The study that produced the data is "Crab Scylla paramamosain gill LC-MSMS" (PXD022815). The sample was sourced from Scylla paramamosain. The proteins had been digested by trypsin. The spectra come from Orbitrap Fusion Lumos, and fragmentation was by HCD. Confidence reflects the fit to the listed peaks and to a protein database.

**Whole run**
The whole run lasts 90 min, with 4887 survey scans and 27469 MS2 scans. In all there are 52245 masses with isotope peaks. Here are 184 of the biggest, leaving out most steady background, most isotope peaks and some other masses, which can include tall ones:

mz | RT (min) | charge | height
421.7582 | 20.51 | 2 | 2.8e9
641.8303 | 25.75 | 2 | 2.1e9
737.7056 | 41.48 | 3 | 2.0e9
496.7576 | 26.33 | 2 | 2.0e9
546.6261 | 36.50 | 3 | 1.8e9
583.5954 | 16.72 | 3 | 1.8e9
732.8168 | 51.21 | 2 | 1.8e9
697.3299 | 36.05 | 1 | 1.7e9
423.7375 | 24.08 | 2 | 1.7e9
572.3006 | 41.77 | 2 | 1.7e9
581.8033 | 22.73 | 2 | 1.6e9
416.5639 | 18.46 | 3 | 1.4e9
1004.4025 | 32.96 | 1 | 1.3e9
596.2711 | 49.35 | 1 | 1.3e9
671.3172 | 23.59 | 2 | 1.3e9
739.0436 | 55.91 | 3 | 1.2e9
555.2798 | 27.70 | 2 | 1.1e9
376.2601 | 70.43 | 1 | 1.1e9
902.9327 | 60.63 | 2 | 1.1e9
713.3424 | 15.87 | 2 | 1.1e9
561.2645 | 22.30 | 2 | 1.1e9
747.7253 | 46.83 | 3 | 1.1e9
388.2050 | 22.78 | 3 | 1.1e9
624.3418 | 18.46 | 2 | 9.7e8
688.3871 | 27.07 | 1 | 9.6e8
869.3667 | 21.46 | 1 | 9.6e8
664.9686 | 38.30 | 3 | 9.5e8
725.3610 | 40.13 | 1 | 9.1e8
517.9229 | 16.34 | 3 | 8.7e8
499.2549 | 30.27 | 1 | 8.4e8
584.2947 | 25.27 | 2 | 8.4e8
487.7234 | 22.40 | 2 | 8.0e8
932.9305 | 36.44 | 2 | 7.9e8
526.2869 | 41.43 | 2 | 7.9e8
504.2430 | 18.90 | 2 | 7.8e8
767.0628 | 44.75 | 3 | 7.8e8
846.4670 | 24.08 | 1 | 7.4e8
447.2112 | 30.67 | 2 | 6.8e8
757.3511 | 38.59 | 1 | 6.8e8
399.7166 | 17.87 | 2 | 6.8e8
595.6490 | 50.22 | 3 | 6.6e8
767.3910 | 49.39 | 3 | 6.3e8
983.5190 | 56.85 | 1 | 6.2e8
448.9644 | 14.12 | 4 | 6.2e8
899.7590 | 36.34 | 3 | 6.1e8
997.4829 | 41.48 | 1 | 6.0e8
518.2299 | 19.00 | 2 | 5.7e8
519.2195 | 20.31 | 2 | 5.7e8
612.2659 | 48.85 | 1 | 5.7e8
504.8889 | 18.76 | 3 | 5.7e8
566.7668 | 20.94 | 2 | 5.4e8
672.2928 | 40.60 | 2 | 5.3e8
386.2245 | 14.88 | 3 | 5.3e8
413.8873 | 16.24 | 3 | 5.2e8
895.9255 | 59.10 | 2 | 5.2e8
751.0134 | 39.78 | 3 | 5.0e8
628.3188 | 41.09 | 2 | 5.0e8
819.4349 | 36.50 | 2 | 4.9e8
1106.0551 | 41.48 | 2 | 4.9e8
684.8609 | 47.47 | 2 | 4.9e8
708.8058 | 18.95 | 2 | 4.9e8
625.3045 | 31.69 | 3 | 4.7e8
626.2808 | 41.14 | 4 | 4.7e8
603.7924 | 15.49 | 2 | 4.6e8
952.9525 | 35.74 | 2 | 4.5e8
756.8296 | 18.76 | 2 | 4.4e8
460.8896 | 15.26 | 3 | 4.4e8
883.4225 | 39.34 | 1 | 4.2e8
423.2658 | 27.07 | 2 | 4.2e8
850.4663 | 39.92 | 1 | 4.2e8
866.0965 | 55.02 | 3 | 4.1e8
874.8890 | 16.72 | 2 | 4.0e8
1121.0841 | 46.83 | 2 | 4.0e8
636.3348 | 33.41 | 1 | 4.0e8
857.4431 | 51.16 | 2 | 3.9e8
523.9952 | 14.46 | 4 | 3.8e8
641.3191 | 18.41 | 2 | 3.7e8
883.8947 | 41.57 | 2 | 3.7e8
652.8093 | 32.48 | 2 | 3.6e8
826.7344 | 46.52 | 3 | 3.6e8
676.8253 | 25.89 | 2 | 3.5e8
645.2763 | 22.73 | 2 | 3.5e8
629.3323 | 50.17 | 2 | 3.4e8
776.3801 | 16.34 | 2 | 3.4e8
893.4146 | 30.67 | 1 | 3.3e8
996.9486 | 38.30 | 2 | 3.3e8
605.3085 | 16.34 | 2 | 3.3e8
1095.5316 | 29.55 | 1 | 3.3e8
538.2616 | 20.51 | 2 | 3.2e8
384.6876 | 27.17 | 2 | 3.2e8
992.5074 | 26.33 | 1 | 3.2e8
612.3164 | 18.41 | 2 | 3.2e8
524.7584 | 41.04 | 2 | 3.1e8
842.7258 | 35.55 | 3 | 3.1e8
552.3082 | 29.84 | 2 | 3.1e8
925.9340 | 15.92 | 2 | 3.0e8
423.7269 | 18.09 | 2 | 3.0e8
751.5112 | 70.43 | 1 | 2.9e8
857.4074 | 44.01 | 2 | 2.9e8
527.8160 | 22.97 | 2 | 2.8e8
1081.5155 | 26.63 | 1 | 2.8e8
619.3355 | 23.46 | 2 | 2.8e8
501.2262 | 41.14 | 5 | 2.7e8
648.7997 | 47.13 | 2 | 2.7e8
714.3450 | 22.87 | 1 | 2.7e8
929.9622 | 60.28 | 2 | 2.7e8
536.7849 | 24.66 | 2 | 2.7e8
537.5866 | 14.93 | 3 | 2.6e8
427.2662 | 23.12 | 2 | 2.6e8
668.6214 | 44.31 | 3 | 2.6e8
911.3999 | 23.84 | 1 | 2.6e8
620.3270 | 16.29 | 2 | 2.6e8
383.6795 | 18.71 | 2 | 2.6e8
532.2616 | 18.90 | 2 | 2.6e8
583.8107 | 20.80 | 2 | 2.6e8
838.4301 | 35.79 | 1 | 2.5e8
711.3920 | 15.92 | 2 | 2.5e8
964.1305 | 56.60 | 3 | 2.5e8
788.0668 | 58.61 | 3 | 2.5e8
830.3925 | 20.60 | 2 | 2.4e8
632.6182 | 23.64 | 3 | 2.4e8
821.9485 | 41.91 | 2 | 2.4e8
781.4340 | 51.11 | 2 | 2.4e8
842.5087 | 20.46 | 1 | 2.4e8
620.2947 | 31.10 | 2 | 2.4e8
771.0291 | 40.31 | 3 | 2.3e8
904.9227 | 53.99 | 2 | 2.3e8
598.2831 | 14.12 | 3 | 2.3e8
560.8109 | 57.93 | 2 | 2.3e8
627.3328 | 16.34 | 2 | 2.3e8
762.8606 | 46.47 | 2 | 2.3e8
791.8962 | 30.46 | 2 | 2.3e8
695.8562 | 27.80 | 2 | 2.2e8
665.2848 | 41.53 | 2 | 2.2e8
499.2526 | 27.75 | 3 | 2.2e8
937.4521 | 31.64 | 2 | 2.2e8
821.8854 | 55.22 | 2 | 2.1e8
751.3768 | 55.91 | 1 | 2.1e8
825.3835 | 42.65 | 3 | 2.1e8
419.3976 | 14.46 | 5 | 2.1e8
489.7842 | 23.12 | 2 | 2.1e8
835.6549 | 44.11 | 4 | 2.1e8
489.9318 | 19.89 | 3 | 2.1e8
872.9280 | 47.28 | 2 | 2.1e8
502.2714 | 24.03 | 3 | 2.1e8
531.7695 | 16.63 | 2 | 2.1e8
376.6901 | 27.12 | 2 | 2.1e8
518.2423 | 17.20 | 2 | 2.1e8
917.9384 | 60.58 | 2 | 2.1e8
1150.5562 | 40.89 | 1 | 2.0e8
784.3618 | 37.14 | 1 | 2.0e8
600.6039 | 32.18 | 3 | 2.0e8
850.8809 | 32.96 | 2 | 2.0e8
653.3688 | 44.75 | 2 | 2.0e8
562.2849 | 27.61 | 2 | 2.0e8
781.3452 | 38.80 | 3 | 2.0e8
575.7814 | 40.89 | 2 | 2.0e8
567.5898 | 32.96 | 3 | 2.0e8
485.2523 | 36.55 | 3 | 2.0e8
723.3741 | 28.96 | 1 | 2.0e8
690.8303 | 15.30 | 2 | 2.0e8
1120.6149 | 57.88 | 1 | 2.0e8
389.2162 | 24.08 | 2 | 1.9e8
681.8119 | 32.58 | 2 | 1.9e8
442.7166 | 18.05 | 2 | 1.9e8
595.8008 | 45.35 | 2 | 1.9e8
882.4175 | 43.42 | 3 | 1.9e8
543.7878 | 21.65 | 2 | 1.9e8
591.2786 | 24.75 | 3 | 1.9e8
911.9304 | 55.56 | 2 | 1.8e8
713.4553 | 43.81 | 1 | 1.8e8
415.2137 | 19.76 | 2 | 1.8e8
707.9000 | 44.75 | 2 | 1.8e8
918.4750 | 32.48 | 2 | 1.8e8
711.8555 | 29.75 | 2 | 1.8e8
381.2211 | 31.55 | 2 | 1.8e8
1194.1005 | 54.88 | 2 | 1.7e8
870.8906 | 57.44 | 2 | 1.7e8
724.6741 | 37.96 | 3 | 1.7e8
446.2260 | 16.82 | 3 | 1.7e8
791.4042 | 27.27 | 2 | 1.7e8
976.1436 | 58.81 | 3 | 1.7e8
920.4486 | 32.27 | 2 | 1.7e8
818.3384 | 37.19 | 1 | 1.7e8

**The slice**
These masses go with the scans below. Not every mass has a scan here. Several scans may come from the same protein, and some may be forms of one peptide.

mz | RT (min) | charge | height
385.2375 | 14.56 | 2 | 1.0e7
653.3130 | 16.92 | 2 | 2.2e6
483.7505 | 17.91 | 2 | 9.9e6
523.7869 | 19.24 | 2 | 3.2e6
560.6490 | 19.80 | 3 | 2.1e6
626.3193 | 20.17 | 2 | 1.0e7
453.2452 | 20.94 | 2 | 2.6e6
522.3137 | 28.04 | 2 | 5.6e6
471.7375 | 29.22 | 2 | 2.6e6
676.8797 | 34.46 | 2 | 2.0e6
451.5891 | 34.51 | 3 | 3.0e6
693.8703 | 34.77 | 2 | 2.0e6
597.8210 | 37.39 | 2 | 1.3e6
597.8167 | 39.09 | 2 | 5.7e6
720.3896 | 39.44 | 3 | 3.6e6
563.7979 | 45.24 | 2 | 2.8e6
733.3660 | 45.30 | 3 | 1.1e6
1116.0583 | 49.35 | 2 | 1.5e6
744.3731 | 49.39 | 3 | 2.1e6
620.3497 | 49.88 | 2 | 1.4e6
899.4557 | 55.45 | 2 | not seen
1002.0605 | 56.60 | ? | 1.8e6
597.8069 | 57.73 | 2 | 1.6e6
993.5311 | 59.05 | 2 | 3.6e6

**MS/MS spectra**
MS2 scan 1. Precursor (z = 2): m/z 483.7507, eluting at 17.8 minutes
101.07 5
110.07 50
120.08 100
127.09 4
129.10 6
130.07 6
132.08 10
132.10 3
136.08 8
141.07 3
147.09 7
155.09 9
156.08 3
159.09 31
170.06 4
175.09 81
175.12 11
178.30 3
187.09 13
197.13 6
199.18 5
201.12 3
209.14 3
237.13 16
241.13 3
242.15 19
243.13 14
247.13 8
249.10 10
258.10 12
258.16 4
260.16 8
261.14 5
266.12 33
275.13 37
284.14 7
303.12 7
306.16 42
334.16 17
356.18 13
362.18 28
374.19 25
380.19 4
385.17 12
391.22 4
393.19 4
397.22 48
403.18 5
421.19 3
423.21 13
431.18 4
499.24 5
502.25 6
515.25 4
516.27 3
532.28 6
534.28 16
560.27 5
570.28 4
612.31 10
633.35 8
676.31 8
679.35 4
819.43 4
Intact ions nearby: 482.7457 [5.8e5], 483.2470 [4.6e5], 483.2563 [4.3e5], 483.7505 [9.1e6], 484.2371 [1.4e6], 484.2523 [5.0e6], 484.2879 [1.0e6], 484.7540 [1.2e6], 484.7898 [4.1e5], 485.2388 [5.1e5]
Hits: no peptide assigned

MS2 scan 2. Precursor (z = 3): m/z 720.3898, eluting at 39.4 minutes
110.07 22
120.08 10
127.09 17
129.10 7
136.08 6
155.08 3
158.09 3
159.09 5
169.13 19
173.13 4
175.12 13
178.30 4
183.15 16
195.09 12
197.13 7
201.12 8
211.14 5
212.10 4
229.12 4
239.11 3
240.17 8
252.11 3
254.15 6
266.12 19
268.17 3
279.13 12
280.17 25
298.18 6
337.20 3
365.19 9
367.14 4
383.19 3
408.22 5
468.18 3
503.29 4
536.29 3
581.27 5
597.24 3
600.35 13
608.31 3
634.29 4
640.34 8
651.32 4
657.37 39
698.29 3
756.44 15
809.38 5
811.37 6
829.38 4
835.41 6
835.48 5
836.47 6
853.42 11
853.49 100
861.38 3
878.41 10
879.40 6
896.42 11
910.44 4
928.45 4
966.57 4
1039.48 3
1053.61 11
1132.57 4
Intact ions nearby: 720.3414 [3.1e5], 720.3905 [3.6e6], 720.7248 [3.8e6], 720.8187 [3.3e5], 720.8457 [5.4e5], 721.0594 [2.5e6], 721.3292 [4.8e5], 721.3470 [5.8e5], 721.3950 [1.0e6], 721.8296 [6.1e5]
Hits:
- GHAVK(carb)DTGSPISIPVGPGTLGR: probable
Interpreted peaks: 175.12 (y1+) | 503.29 (y5+) | 600.35 (y6+) | 657.37 (y7+) | 756.44 (y8+) | 853.49 (y9+) | 966.57 (y10+) | 1053.61 (y11+) | 195.09 (b2+) | 266.12 (b3+) | 365.19 (b4+) | 536.29 (b5+) | 651.32 (b6+) | 809.38 (b8+) | 896.42 (b9+) | 158.09 (y1-NH3+) | 640.34 (y7-NH3+) | 835.48 (y9-H2O+) | 836.47 (y9-NH3+) | 634.29 (b6-NH3+) | 878.41 (b9-H2O+) | 879.40 (b9-NH3+) | 337.20 (a4+) | 127.09 (internal GP-CO) | 155.08 (internal GP) | 169.13 (internal PV-CO) | 173.13 (internal IS-CO) | 183.15 (internal PI-CO) | 197.13 (internal PV) | 201.12 (internal IS) | 211.14 (internal PI) | 212.10 (internal GPG) | 254.15 (internal PVG) | 280.17 (internal SPI-H2O) | 298.18 (internal SPI) | 408.22 (internal PVGPG) | 110.07 (immonium H)

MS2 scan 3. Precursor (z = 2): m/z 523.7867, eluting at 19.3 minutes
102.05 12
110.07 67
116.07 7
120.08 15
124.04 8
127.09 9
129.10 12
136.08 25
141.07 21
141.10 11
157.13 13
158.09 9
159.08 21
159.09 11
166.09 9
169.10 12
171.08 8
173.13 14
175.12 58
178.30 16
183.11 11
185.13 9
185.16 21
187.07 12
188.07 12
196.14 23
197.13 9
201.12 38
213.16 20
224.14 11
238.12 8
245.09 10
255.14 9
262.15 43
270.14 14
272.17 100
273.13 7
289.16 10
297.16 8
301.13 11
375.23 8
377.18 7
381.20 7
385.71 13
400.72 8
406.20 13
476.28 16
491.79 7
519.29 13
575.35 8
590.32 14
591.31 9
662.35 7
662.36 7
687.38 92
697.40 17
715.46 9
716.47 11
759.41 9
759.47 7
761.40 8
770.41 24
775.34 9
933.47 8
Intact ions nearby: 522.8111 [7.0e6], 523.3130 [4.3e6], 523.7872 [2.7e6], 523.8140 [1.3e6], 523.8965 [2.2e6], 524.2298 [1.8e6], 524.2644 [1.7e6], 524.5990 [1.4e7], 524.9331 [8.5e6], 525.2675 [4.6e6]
Hits:
- LVM(ox)PALGSSR: secure
Interpreted peaks: 175.12 (y1+) | 262.15 (y2+) | 406.20 (y4+) | 519.29 (y5+) | 590.32 (y6+) | 687.38 (y7+) | 213.16 (b2+) | 158.09 (y1-NH3+) | 770.41 (y8-CH4SO+) | 185.16 (a2+) | 491.79 (prec-CH4SO++)

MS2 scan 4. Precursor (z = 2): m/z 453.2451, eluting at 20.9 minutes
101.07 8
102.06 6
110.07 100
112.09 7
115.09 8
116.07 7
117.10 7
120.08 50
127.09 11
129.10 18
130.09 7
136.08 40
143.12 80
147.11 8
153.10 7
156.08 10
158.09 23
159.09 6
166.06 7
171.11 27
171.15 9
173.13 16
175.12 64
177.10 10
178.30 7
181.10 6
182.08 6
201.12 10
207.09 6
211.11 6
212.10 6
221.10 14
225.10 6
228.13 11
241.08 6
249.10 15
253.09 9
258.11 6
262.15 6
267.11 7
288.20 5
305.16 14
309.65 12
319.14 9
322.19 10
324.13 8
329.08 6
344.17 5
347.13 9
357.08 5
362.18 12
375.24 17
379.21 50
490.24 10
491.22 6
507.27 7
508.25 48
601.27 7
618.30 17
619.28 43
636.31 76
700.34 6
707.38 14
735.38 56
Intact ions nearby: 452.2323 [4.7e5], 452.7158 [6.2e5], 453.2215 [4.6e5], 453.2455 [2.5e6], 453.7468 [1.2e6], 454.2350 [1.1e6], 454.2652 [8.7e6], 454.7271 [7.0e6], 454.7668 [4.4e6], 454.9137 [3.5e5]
Hits:
- GLVQEGFR: secure
Interpreted peaks: 175.12 (y1+) | 322.19 (y2+) | 379.21 (y3+) | 508.25 (y4+) | 636.31 (y5+) | 735.38 (y6+) | 171.11 (b2+) | 158.09 (y1-NH3+) | 305.16 (y2-NH3+) | 362.18 (y3-NH3+) | 490.24 (y4-H2O+) | 491.22 (y4-NH3+) | 618.30 (y5-H2O+) | 619.28 (y5-NH3+) | 309.65 (y5-H2O++) | 153.10 (b2-H2O+) | 143.12 (a2+) | 228.13 (internal VQ) | 258.11 (internal QE) | 101.07 (immonium Q) | 102.06 (immonium E) | 112.09 (immonium R-NH3) | 120.08 (immonium F)

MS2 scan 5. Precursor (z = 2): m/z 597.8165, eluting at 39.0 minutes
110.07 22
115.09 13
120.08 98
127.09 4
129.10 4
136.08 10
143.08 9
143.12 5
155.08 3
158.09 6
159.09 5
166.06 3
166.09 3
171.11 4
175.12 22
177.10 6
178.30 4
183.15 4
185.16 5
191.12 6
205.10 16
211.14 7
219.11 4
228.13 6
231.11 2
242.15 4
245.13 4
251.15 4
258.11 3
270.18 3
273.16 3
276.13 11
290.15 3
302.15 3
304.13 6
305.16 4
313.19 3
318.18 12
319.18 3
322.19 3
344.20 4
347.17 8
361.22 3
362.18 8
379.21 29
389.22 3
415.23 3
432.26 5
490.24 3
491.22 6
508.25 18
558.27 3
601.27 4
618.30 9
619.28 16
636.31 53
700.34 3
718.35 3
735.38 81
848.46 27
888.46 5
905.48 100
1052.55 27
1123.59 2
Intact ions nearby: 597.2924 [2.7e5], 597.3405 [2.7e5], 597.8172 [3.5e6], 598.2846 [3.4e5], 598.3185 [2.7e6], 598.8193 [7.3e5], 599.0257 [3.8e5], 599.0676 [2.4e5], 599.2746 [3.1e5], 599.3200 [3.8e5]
Relative to scan 4, this peptide measures about 289.14 Da heavier. Shared peaks include scan 4's y1+, y2+, y3+, y4+, y5+ and y6+.
Hits:
- AAFGLVQEGFR: secure
Interpreted peaks: 175.12 (y1+) | 322.19 (y2+) | 379.21 (y3+) | 508.25 (y4+) | 636.31 (y5+) | 735.38 (y6+) | 848.46 (y7+) | 905.48 (y8+) | 1052.55 (y9+) | 1123.59 (y10+) | 143.08 (b2+) | 290.15 (b3+) | 347.17 (b4+) | 158.09 (y1-NH3+) | 305.16 (y2-NH3+) | 362.18 (y3-NH3+) | 490.24 (y4-H2O+) | 491.22 (y4-NH3+) | 618.30 (y5-H2O+) | 619.28 (y5-NH3+) | 718.35 (y6-NH3+) | 888.46 (y8-NH3+) | 115.09 (a2+) | 319.18 (a4+) | 143.12 (internal GL-CO) | 171.11 (internal GL) | 177.10 (internal FG-CO) | 191.12 (internal AF-CO) | 205.10 (internal FG) | 219.11 (internal AF) | 228.13 (internal VQ) | 258.11 (internal QE) | 270.18 (internal GLV) | 276.13 (internal AFG) | 318.18 (internal FGL) | 389.22 (internal AFGL) | 120.08 (immonium F)

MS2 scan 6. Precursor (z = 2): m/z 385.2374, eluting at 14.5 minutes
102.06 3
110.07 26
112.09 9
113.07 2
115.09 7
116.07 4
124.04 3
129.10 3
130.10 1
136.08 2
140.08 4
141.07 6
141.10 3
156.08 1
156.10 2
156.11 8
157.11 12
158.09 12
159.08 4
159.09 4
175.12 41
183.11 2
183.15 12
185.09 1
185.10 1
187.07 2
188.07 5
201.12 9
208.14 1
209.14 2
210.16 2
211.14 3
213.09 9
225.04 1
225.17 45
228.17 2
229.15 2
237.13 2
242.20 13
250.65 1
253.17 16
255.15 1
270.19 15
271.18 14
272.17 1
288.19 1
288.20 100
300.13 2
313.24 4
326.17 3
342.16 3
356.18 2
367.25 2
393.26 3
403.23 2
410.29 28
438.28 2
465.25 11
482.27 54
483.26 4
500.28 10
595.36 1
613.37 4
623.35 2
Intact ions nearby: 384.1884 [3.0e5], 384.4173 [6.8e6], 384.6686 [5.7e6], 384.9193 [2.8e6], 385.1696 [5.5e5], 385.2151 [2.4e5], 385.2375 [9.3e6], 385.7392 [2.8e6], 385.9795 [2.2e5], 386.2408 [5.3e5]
Hits: no peptide assigned

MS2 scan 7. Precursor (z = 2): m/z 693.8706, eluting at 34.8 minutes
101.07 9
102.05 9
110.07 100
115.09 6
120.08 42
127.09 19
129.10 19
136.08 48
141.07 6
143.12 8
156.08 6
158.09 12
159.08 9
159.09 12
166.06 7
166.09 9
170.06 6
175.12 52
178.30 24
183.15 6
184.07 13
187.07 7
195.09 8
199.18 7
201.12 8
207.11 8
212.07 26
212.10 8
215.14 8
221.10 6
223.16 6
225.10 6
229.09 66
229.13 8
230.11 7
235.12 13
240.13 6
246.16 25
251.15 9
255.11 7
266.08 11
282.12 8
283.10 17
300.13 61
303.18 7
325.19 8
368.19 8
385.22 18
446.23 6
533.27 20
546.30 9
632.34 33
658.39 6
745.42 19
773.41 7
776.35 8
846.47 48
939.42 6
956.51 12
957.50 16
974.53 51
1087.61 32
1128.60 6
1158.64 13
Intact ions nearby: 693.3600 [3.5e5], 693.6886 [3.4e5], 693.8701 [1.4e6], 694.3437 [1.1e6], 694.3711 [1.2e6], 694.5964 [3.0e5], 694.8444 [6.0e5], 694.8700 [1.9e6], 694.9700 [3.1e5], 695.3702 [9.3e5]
Hits:
- NNALQTIVSAEAR: secure
Interpreted peaks: 175.12 (y1+) | 246.16 (y2+) | 446.23 (y4+) | 533.27 (y5+) | 632.34 (y6+) | 745.42 (y7+) | 846.47 (y8+) | 974.53 (y9+) | 1087.61 (y10+) | 1158.64 (y11+) | 229.09 (b2+) | 300.13 (b3+) | 158.09 (y1-NH3+) | 229.13 (y2-NH3+) | 956.51 (y9-H2O+) | 957.50 (y9-NH3+) | 212.07 (b2-NH3+) | 282.12 (b3-H2O+) | 283.10 (b3-NH3+) | 141.07 (internal SA-H2O) | 159.08 (internal SA) | 212.10 (internal QT-H2O) | 215.14 (internal TI) | 230.11 (internal QT) | 101.07 (immonium Q) | 102.05 (immonium E)

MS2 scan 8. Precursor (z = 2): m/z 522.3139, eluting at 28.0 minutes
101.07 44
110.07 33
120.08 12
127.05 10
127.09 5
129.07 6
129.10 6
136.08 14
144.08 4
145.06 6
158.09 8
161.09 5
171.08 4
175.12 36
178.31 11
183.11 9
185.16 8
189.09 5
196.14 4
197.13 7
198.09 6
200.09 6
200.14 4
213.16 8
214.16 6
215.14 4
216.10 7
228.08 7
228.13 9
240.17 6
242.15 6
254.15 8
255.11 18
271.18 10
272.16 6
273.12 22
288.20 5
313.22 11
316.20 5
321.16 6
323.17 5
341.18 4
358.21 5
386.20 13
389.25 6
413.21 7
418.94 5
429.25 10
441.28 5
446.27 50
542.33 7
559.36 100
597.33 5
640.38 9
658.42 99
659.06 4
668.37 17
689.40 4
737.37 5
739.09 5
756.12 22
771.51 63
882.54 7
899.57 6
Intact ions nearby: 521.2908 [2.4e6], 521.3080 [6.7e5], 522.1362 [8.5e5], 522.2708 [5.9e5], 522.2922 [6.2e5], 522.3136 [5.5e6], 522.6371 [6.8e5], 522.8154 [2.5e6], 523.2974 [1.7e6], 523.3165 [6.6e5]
Hits:
- GSQLVIGTIR: secure
Interpreted peaks: 175.12 (y1+) | 288.20 (y2+) | 389.25 (y3+) | 446.27 (y4+) | 559.36 (y5+) | 658.42 (y6+) | 771.51 (y7+) | 899.57 (y8+) | 145.06 (b2+) | 273.12 (b3+) | 386.20 (b4+) | 158.09 (y1-NH3+) | 271.18 (y2-NH3+) | 429.25 (y4-NH3+) | 542.33 (y5-NH3+) | 882.54 (y8-NH3+) | 441.28 (y8-H2O++) | 127.05 (b2-H2O+) | 255.11 (b3-H2O+) | 358.21 (a4+) | 185.16 (internal LV-CO) | 197.13 (internal TI-H2O) | 198.09 (internal SQ-H2O) | 213.16 (internal LV) | 214.16 (internal QL-CO) | 215.14 (internal TI) | 216.10 (internal SQ) | 242.15 (internal QL) | 254.15 (internal IGT-H2O) | 272.16 (internal IGT) | 101.07 (immonium Q)

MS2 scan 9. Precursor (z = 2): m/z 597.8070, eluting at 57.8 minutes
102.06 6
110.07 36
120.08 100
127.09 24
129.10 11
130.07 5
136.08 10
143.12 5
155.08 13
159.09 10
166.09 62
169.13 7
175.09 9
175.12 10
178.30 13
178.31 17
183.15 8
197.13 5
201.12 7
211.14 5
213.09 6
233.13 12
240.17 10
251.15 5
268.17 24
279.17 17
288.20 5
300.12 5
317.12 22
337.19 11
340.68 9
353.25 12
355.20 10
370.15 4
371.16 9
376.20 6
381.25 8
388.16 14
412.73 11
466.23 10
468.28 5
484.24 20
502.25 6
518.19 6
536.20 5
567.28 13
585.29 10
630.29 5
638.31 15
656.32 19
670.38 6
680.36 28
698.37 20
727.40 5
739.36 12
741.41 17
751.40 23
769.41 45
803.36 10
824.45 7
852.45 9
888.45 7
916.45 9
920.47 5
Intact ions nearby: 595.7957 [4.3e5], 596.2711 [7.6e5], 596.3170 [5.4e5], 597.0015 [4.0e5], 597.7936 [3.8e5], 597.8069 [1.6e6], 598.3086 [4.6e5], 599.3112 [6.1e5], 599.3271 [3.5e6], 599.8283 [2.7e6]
Hits:
- LPGISETAM(ox)IF: secure
Interpreted peaks: 166.09 (y1+) | 279.17 (y2+) | 211.14 (b2+) | 268.17 (b3+) | 381.25 (b4+) | 468.28 (b5+) | 698.37 (b7+) | 769.41 (b8+) | 916.45 (b9+) | 920.47 (y9-CH4SO+) | 680.36 (b7-H2O+) | 751.40 (b8-H2O+) | 852.45 (b9-CH4SO+) | 183.15 (a2+) | 240.17 (a3+) | 353.25 (a4+) | 670.38 (a7+) | 741.41 (a8+) | 888.45 (a9+) | 127.09 (internal PG-CO) | 155.08 (internal PG) | 201.12 (internal IS) | 355.20 (internal PGIS) | 484.24 (internal PGISE) | 585.29 (internal PGISET) | 102.06 (immonium E) | 120.08 (immonium F)

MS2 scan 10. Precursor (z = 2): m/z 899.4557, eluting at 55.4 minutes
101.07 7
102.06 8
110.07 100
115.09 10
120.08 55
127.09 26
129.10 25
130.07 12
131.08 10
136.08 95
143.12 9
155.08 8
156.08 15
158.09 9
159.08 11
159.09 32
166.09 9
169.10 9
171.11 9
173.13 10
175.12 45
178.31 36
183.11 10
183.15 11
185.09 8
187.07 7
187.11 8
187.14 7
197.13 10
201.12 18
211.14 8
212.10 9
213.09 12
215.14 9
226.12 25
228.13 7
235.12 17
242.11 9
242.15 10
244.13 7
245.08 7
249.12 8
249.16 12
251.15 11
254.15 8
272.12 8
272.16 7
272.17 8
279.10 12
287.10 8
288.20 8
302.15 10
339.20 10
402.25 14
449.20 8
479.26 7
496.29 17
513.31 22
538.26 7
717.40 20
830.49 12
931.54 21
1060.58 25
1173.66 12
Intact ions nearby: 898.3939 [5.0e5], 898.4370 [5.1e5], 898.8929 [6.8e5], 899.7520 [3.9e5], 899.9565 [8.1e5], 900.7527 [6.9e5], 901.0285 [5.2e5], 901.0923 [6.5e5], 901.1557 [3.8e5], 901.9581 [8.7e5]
Hits:
- SAYDSTIETLGFPQIR: secure
Interpreted peaks: 175.12 (y1+) | 288.20 (y2+) | 513.31 (y4+) | 717.40 (y6+) | 830.49 (y7+) | 931.54 (y8+) | 1060.58 (y9+) | 1173.66 (y10+) | 159.08 (b2+) | 158.09 (y1-NH3+) | 496.29 (y4-NH3+) | 131.08 (a2+) | 254.15 (internal TLG-H2O) | 272.16 (internal TLG) | 302.15 (internal GFP) | 339.20 (internal PQI) | 101.07 (immonium Q) | 102.06 (immonium E) | 120.08 (immonium F) | 136.08 (immonium Y)

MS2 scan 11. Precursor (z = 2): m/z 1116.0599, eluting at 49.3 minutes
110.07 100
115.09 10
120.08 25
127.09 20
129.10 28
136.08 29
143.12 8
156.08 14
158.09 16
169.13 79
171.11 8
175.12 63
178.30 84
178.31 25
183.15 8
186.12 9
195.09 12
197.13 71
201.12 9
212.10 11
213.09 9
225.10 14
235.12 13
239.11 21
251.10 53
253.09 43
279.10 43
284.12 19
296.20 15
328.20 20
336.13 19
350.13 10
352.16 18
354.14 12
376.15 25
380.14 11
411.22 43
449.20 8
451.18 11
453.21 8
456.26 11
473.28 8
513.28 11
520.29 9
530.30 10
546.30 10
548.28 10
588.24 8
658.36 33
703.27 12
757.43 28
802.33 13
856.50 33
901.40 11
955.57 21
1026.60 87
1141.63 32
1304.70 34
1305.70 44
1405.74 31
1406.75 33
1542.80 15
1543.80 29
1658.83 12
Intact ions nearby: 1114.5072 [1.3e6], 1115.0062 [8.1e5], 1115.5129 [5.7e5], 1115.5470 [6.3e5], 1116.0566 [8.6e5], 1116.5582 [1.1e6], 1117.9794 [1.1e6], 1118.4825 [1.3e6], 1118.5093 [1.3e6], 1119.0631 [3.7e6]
Hits:
- DYPVVDHTYDAVVVGAGGAGLR: secure
Interpreted peaks: 175.12 (y1+) | 473.28 (y5+) | 530.30 (y6+) | 658.36 (y8+) | 757.43 (y9+) | 856.50 (y10+) | 955.57 (y11+) | 1026.60 (y12+) | 1141.63 (y13+) | 1304.70 (y14+) | 1405.74 (y15+) | 1542.80 (y16+) | 279.10 (b2+) | 376.15 (b3+) | 158.09 (y1-NH3+) | 328.20 (y3-NH3+) | 456.26 (y5-NH3+) | 513.28 (y6-NH3+) | 251.10 (a2+) | 143.12 (internal AV-CO) | 169.13 (internal PV-CO) | 171.11 (internal AV) | 197.13 (internal PV) | 225.10 (internal DH-CO) | 239.11 (internal HT) | 253.09 (internal DH) | 296.20 (internal PVV) | 336.13 (internal DHT-H2O) | 350.13 (internal YDA) | 352.16 (internal VDH) | 354.14 (internal DHT) | 380.14 (internal TYD) | 411.22 (internal PVVD) | 449.20 (internal YDAV) | 451.18 (internal TYDA) | 453.21 (internal VDHT) | 548.28 (internal PVVDH) | 110.07 (immonium H) | 136.08 (immonium Y) | 1305.70 (y14+ isotope) | 1406.75 (y15+ isotope)

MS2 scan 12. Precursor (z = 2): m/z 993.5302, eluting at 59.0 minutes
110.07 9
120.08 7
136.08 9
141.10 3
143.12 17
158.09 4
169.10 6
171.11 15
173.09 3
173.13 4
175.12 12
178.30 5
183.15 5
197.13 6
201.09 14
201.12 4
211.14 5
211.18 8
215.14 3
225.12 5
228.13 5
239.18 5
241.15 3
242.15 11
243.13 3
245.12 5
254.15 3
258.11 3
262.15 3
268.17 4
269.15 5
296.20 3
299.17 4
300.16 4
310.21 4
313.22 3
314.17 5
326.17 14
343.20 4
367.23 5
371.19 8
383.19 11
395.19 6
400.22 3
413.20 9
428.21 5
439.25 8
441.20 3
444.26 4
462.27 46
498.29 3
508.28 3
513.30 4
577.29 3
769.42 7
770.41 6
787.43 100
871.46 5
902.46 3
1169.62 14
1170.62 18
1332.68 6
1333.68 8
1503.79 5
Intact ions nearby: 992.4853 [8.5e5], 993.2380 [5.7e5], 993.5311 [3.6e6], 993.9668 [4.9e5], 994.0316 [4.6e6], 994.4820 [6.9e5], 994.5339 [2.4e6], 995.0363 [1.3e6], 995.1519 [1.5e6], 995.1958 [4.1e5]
Hits:
- GIAELGIYPAVDPLDSISR: secure
Interpreted peaks: 175.12 (y1+) | 262.15 (y2+) | 462.27 (y4+) | 577.29 (y5+) | 787.43 (y7+) | 902.46 (y8+) | 1169.62 (y11+) | 1332.68 (y12+) | 171.11 (b2+) | 242.15 (b3+) | 371.19 (b4+) | 158.09 (y1-NH3+) | 245.12 (y2-NH3+) | 444.26 (y4-H2O+) | 769.42 (y7-H2O+) | 770.41 (y7-NH3+) | 143.12 (a2+) | 343.20 (a4+) | 141.10 (internal PA-CO) | 169.10 (internal PA) | 173.09 (internal AE-CO) | 173.13 (internal SI-CO) | 183.15 (internal PL-CO) | 201.09 (internal AE) | 201.12 (internal SI) | 211.14 (internal PL) | 215.14 (internal EL-CO) | 225.12 (internal EL-H2O) | 243.13 (internal EL) | 268.17 (internal PAV) | 300.16 (internal ELG) | 314.17 (internal IAE) | 326.17 (internal DPL) | 383.19 (internal PAVD) | 413.20 (internal PLDS) | 441.20 (internal DPLD) | 136.08 (immonium Y) | 1170.62 (y11+ isotope) | 1333.68 (y12+ isotope)

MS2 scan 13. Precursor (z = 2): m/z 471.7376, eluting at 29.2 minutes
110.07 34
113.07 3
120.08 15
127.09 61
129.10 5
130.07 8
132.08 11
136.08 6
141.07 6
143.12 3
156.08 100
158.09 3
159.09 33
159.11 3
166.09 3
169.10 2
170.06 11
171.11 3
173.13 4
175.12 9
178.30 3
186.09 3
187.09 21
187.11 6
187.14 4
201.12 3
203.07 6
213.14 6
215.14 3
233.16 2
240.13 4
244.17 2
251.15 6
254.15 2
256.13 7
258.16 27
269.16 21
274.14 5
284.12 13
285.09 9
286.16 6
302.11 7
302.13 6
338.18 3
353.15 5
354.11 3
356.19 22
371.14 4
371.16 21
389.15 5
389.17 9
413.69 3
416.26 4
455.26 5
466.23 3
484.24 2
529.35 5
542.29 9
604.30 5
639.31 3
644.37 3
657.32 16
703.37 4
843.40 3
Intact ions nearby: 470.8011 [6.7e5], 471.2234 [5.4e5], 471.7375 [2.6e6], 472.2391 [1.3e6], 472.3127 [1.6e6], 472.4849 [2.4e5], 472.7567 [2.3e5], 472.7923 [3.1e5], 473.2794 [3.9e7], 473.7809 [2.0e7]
Hits:
- VWDSVSLH: secure
Interpreted peaks: 156.08 (y1+) | 269.16 (y2+) | 356.19 (y3+) | 455.26 (y4+) | 542.29 (y5+) | 657.32 (y6+) | 843.40 (y7+) | 286.16 (b2+) | 251.15 (y2-H2O+) | 338.18 (y3-H2O+) | 639.31 (y6-H2O+) | 258.16 (a2+) | 159.11 (internal SV-CO) | 169.10 (internal SV-H2O) | 173.13 (internal SL-CO) | 187.11 (internal SV) | 201.12 (internal SL) | 203.07 (internal DS) | 256.13 (internal SVS-H2O) | 274.14 (internal SVS) | 284.12 (internal DSV-H2O) | 302.11 (internal WD) | 302.13 (internal DSV) | 371.14 (internal WDS-H2O) | 389.15 (internal WDS) | 389.17 (internal DSVS) | 110.07 (immonium H) | 159.09 (immonium W)

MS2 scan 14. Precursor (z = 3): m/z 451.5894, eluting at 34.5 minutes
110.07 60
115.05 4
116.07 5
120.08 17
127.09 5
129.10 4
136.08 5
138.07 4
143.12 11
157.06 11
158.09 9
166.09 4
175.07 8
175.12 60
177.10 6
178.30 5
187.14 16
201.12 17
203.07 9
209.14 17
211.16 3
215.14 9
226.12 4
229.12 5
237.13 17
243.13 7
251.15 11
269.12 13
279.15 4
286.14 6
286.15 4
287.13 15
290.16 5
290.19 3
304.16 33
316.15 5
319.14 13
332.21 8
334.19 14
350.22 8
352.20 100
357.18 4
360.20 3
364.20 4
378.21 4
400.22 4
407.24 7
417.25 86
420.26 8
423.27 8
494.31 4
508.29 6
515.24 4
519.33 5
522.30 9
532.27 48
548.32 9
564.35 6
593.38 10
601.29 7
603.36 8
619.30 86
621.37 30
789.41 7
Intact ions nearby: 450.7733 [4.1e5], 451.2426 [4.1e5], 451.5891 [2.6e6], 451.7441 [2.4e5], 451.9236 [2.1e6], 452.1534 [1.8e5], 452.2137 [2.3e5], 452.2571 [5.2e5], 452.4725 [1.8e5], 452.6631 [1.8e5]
Hits:
- TLHVLGISDIER: secure
Interpreted peaks: 175.12 (y1+) | 304.16 (y2+) | 417.25 (y3+) | 532.27 (y4+) | 619.30 (y5+) | 789.41 (y7+) | 215.14 (b2+) | 352.20 (b3+) | 564.35 (b5+) | 621.37 (b6+) | 158.09 (y1-NH3+) | 286.15 (y2-H2O+) | 287.13 (y2-NH3+) | 400.22 (y3-NH3+) | 515.24 (y4-NH3+) | 601.29 (y5-H2O+) | 334.19 (b3-H2O+) | 603.36 (b6-H2O+) | 187.14 (a2+) | 593.38 (a6+) | 175.07 (internal SD-CO) | 201.12 (internal IS) | 203.07 (internal SD) | 209.14 (internal HV-CO) | 229.12 (internal DI) | 237.13 (internal HV) | 243.13 (internal IE) | 251.15 (internal LH) | 316.15 (internal ISD) | 350.22 (internal LHV) | 407.24 (internal HVLG) | 110.07 (immonium H)

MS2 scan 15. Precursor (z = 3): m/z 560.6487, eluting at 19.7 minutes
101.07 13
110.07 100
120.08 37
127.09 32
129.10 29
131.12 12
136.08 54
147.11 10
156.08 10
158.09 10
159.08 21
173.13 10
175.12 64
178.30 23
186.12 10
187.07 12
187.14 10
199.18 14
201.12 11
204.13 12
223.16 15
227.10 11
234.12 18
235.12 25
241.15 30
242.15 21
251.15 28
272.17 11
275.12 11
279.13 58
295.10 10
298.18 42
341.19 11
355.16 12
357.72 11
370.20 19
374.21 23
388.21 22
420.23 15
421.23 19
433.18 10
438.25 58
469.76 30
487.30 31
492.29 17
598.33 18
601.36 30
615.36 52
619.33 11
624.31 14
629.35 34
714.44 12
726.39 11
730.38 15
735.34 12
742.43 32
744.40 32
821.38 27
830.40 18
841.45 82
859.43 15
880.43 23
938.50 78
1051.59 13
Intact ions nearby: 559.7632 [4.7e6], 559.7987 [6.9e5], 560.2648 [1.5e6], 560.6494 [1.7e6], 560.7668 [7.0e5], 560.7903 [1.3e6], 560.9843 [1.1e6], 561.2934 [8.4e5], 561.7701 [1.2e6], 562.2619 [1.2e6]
Hits:
- LQLHHLPPEQLAQR: secure
Interpreted peaks: 175.12 (y1+) | 374.21 (y3+) | 487.30 (y4+) | 615.36 (y5+) | 744.40 (y6+) | 841.45 (y7+) | 421.23 (y7++) | 938.50 (y8+) | 469.76 (y8++) | 1051.59 (y9+) | 242.15 (b2+) | 492.29 (b4+) | 629.35 (b5+) | 742.43 (b6+) | 158.09 (y1-NH3+) | 598.33 (y5-NH3+) | 726.39 (y6-H2O+) | 601.36 (a5+) | 714.44 (a6+) | 223.16 (internal LH-CO) | 227.10 (internal PE) | 251.15 (internal LH) | 275.12 (internal HH) | 355.16 (internal PEQ) | 388.21 (internal LHH) | 101.07 (immonium Q) | 110.07 (immonium H)

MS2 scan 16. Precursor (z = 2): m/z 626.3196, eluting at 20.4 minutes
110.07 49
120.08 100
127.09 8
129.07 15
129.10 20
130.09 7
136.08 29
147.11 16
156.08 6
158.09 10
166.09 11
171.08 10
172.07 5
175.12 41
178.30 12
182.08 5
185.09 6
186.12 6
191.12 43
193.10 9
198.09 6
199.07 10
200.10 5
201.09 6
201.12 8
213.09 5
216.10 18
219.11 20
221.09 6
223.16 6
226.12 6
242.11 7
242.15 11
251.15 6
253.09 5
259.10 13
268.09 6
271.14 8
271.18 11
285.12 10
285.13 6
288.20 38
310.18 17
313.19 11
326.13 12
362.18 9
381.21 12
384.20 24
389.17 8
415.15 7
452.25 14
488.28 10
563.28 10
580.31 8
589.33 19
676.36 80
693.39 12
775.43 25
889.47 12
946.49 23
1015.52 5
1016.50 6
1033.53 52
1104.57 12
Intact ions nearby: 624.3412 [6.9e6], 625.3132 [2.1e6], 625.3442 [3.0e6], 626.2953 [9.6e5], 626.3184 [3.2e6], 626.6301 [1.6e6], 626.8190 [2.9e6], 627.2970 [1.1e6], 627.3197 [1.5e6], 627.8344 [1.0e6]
Hits:
- FASGNVSTAEIR: secure
Interpreted peaks: 175.12 (y1+) | 288.20 (y2+) | 488.28 (y4+) | 589.33 (y5+) | 676.36 (y6+) | 775.43 (y7+) | 889.47 (y8+) | 946.49 (y9+) | 1033.53 (y10+) | 1104.57 (y11+) | 219.11 (b2+) | 158.09 (y1-NH3+) | 271.18 (y2-NH3+) | 1015.52 (y10-H2O+) | 1016.50 (y10-NH3+) | 191.12 (a2+) | 172.07 (internal GN) | 198.09 (internal ASG-H2O) | 201.09 (internal AE) | 216.10 (internal ASG) | 259.10 (internal SGN) | 271.14 (internal GNV) | 389.17 (internal STAE) | 120.08 (immonium F)

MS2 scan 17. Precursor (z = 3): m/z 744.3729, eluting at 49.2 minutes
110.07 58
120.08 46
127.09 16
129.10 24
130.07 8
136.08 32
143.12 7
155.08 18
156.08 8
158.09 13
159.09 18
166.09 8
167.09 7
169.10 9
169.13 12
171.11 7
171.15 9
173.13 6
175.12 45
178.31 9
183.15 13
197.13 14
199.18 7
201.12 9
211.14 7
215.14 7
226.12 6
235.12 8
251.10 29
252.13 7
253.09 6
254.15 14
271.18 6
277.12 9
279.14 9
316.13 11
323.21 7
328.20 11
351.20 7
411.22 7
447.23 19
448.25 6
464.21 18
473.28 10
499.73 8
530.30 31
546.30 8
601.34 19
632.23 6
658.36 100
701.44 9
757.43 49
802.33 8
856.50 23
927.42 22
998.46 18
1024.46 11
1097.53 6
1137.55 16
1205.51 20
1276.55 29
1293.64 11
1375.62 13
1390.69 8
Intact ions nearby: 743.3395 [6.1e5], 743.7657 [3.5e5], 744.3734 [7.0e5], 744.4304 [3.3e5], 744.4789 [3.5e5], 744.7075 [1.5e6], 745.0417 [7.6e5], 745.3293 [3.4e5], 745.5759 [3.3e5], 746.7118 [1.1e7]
The same neutral mass as scan 11, in a different charge state and at about the same time. Shared peaks include that scan's y1+, y5+, y6+, y8+, y9+ and y10+.
Hits:
- DYPVVDHTYDAVVVGAGGAGLR: probable
Interpreted peaks: 175.12 (y1+) | 473.28 (y5+) | 530.30 (y6+) | 601.34 (y7+) | 658.36 (y8+) | 757.43 (y9+) | 856.50 (y10+) | 927.42 (b8+) | 464.21 (b8++) | 1205.51 (b10+) | 1276.55 (b11+) | 1375.62 (b12+) | 158.09 (y1-NH3+) | 271.18 (y2-NH3+) | 328.20 (y3-NH3+) | 251.10 (a2+) | 143.12 (internal AV-CO) | 169.13 (internal PV-CO) | 171.11 (internal AV) | 197.13 (internal PV) | 253.09 (internal DH) | 411.22 (internal PVVD) | 110.07 (immonium H) | 136.08 (immonium Y)

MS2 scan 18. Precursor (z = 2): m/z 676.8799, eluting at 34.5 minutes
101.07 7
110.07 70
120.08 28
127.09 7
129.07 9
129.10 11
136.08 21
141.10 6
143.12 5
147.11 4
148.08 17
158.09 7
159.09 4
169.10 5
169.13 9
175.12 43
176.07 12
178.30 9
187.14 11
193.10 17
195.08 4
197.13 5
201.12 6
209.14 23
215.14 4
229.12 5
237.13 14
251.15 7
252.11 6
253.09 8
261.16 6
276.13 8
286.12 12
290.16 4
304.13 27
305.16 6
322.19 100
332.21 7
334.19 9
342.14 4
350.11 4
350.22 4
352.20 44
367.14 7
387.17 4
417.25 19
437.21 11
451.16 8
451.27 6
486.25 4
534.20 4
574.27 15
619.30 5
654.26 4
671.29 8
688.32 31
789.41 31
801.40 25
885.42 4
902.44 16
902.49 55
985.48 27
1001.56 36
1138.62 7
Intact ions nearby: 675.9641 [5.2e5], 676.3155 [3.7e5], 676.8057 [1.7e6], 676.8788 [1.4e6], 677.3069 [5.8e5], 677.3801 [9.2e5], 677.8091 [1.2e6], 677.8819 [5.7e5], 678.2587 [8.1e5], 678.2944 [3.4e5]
Same neutral mass as scan 14, at another charge and at about the same time. Recurring here: that scan's b2+, b3+, y1+, y3+, y5+ and y7+.
Hits:
- TLHVLGISDIER: secure
Interpreted peaks: 175.12 (y1+) | 417.25 (y3+) | 619.30 (y5+) | 789.41 (y7+) | 902.49 (y8+) | 1001.56 (y9+) | 1138.62 (y10+) | 215.14 (b2+) | 352.20 (b3+) | 451.27 (b4+) | 158.09 (y1-NH3+) | 197.13 (b2-H2O+) | 334.19 (b3-H2O+) | 187.14 (a2+) | 350.22 (internal LHV) | 110.07 (immonium H)

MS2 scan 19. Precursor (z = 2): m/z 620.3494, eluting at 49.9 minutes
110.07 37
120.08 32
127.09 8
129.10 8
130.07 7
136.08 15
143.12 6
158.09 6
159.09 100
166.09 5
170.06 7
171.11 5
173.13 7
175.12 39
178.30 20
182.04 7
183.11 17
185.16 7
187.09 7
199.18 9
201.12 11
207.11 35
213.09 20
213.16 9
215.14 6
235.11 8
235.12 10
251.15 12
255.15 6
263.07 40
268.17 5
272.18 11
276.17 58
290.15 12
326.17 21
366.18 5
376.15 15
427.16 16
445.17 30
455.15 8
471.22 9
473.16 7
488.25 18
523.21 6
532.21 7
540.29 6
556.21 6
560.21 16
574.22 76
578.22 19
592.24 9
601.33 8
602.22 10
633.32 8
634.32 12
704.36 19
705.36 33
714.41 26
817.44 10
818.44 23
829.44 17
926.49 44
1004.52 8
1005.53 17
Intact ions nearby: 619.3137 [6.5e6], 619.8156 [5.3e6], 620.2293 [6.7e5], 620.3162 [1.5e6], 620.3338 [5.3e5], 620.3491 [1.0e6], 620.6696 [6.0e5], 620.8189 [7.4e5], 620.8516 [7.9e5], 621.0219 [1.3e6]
Hits:
- VTLPDLLPDTR: secure
Interpreted peaks: 175.12 (y1+) | 276.17 (y2+) | 488.25 (y4+) | 601.33 (y5+) | 714.41 (y6+) | 829.44 (y7+) | 926.49 (y8+) | 201.12 (b2+) | 158.09 (y1-NH3+) | 471.22 (y4-NH3+) | 183.11 (b2-H2O+) | 173.13 (a2+) | 326.17 (internal LPD)

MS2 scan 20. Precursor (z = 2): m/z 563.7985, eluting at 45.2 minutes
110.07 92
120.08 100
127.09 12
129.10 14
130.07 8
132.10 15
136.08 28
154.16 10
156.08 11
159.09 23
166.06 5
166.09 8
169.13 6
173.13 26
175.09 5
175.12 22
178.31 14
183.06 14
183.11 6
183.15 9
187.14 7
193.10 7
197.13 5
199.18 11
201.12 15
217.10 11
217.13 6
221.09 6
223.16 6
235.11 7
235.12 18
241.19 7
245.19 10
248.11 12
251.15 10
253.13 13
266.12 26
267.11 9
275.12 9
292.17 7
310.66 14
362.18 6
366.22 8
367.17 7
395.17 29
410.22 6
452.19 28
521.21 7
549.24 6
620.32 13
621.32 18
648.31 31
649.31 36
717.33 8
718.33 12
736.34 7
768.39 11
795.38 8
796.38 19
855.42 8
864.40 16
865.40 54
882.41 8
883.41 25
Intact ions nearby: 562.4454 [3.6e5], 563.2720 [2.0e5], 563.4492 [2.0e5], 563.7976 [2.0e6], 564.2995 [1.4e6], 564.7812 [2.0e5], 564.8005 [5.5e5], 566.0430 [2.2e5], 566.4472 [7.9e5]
Hits:
- GAHEGPVFSIL: secure
Interpreted peaks: 132.10 (y1+) | 245.19 (y2+) | 266.12 (b3+) | 395.17 (b4+) | 452.19 (b5+) | 549.24 (b6+) | 275.12 (b6++) | 648.31 (b7+) | 795.38 (b8+) | 882.41 (b9+) | 248.11 (b3-H2O+) | 864.40 (b9-H2O+) | 367.17 (a4+) | 620.32 (a7+) | 110.07 (immonium H) | 120.08 (immonium F)

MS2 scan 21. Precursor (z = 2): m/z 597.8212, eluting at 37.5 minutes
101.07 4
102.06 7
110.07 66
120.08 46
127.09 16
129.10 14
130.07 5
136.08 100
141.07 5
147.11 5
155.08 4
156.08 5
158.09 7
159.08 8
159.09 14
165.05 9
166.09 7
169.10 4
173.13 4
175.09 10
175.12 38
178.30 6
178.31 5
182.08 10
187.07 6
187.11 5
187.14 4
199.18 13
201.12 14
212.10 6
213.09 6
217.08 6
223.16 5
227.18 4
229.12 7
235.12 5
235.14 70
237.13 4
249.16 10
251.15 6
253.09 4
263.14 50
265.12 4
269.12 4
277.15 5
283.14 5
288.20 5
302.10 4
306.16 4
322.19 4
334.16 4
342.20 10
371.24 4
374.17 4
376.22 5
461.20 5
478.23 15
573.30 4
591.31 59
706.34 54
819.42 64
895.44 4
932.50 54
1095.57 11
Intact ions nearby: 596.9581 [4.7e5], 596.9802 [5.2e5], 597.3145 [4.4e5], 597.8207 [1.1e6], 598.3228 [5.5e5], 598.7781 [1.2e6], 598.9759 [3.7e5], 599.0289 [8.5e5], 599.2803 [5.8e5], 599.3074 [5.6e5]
Hits:
- VYIIDISSER: secure
Interpreted peaks: 175.12 (y1+) | 478.23 (y4+) | 591.31 (y5+) | 706.34 (y6+) | 819.42 (y7+) | 932.50 (y8+) | 1095.57 (y9+) | 263.14 (b2+) | 376.22 (b3+) | 158.09 (y1-NH3+) | 374.17 (y3-NH3+) | 461.20 (y4-NH3+) | 573.30 (y5-H2O+) | 235.14 (a2+) | 173.13 (internal IS-CO) | 199.18 (internal II-CO) | 201.12 (internal IS) | 217.08 (internal SE) | 227.18 (internal II) | 229.12 (internal ID) | 249.16 (internal YI-CO) | 277.15 (internal YI) | 342.20 (internal IID) | 102.06 (immonium E) | 136.08 (immonium Y)

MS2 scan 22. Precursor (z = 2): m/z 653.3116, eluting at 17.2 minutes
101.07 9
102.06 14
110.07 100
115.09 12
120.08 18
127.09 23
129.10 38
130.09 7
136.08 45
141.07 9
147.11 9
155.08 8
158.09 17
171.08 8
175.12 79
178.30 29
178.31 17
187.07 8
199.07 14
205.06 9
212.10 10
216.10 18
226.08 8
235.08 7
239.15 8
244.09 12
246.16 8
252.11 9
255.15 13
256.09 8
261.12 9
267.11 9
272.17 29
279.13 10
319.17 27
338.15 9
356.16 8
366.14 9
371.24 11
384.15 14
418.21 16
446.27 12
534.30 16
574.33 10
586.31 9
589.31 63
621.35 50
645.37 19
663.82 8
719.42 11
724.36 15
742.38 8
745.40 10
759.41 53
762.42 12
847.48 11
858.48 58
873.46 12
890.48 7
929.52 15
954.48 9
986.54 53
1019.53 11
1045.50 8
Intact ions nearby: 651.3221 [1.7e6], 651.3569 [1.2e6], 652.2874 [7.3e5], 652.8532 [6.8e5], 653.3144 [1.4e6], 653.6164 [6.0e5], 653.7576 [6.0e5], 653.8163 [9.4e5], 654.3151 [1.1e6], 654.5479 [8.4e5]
Hits:
- GDM(ox)GAVNAQSLAR: secure
Interpreted peaks: 175.12 (y1+) | 246.16 (y2+) | 446.27 (y4+) | 574.33 (y5+) | 645.37 (y6+) | 759.41 (y7+) | 858.48 (y8+) | 929.52 (y9+) | 986.54 (y10+) | 158.09 (y1-NH3+) | 742.38 (y7-NH3+) | 256.09 (b3-CH4SO+) | 384.15 (b5-CH4SO+) | 101.07 (immonium Q)

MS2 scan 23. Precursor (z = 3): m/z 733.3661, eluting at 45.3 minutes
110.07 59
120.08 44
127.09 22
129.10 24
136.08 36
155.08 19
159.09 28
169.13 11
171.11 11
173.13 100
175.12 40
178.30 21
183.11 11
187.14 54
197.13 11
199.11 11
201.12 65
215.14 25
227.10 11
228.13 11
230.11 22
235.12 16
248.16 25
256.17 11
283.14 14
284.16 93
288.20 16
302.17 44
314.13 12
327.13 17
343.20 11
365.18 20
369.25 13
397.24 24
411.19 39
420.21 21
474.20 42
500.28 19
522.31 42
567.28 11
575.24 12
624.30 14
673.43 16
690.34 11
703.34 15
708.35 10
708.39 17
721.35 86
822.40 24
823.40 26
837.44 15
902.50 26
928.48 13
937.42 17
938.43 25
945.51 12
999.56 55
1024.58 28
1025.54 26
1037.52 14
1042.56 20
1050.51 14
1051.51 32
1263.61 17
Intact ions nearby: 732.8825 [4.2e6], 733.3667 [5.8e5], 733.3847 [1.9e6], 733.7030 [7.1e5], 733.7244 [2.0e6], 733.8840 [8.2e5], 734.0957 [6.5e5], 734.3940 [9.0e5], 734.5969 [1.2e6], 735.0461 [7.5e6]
Hits:
- LNPPTDPLSPEAEEWPHIR: probable
Interpreted peaks: 175.12 (y1+) | 288.20 (y2+) | 522.31 (y4+) | 708.39 (y5+) | 837.44 (y6+) | 1037.52 (y8+) | 1263.61 (y10+) | 228.13 (b2+) | 110.07 (immonium H) | 159.09 (immonium W)

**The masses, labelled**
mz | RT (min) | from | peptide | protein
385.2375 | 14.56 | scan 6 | unknown | -
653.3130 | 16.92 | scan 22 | GDM(ox)GAVNAQSLAR | Purple acid phosphatase (A0AAW0TAX0)
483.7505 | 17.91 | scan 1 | unknown | -
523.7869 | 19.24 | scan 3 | LVM(ox)PALGSSR | Methanethiol oxidase (A0AAW0TJJ4)
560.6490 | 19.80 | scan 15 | LQLHHLPPEQLAQR | Succinate dehydrogenase [ubiquinone] flavoprotein subunit, mitochondrial (A0AAW0TBB0)
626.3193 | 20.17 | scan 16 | FASGNVSTAEIR | Succinate dehydrogenase [ubiquinone] flavoprotein subunit, mitochondrial (A0AAW0TBB0)
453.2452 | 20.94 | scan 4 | GLVQEGFR | Succinate dehydrogenase [ubiquinone] flavoprotein subunit, mitochondrial (A0AAW0TBB0)
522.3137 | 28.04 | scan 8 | GSQLVIGTIR | Echinoderm microtubule-associated protein-like 2 (A0AAW0T9L8)
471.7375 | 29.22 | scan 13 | VWDSVSLH | Echinoderm microtubule-associated protein-like 2 (A0AAW0T9L8)
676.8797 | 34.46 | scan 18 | TLHVLGISDIER | Echinoderm microtubule-associated protein-like 2 (A0AAW0T9L8)
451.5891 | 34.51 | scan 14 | TLHVLGISDIER | Echinoderm microtubule-associated protein-like 2 (A0AAW0T9L8)
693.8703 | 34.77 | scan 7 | NNALQTIVSAEAR | Succinate dehydrogenase [ubiquinone] flavoprotein subunit, mitochondrial (A0AAW0TBB0)
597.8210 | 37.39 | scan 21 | VYIIDISSER | Methanethiol oxidase (A0AAW0TJJ4)
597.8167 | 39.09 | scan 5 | AAFGLVQEGFR | Succinate dehydrogenase [ubiquinone] flavoprotein subunit, mitochondrial (A0AAW0TBB0)
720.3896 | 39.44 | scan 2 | GHAVK(carb)DTGSPISIPVGPGTLGR | ATP synthase subunit beta (A0AAW0TPS3)
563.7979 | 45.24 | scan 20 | GAHEGPVFSIL | Echinoderm microtubule-associated protein-like 2 (A0AAW0T9L8)
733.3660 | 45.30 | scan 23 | LNPPTDPLSPEAEEWPHIR | Echinoderm microtubule-associated protein-like 2 (A0AAW0T9L8)
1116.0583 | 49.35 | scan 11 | DYPVVDHTYDAVVVGAGGAGLR | Succinate dehydrogenase [ubiquinone] flavoprotein subunit, mitochondrial (A0AAW0TBB0)
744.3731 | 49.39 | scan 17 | DYPVVDHTYDAVVVGAGGAGLR | Succinate dehydrogenase [ubiquinone] flavoprotein subunit, mitochondrial (A0AAW0TBB0)
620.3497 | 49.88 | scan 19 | VTLPDLLPDTR | Purple acid phosphatase (A0AAW0TAX0)
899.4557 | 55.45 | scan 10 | SAYDSTIETLGFPQIR | ATP-citrate synthase (A0AAW0UL44)
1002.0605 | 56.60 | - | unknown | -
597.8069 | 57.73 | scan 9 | LPGISETAM(ox)IF | Succinate dehydrogenase [ubiquinone] flavoprotein subunit, mitochondrial (A0AAW0TBB0)
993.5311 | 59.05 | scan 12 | GIAELGIYPAVDPLDSISR | ATP synthase subunit beta (A0AAW0TPS3)

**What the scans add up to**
- Scans 2 and 12: 2 peptides of ATP synthase subunit beta (O3P69_008867, A0AAW0TPS3). These scans cover residues 119-140 and 385-403 of its 525 residues.
- Scans 3 and 21: 2 peptides of Methanethiol oxidase (O3P69_017944, A0AAW0TJJ4). These scans cover residues 92-111 of its 486 residues.
- Scans 4, 5, 7, 9, 11, 15, 16 and 17: 7 peptides of Succinate dehydrogenase [ubiquinone] flavoprotein subunit, mitochondrial (O3P69_009343, A0AAW0TBB0). These scans cover residues 57-89, 369-393, 504-515 and 576-588 of its 667 residues.
- Scans 8, 13, 14, 18, 20 and 23: 5 peptides of Echinoderm microtubule-associated protein-like 2 (O3P69_016056, A0AAW0T9L8). These scans cover residues 398-436, 570-580 and 627-636 of its 938 residues.
- Scans 19 and 22: 2 peptides of Purple acid phosphatase (O3P69_009319, A0AAW0TAX0). These scans cover residues 120-130 and 164-176 of its 471 residues.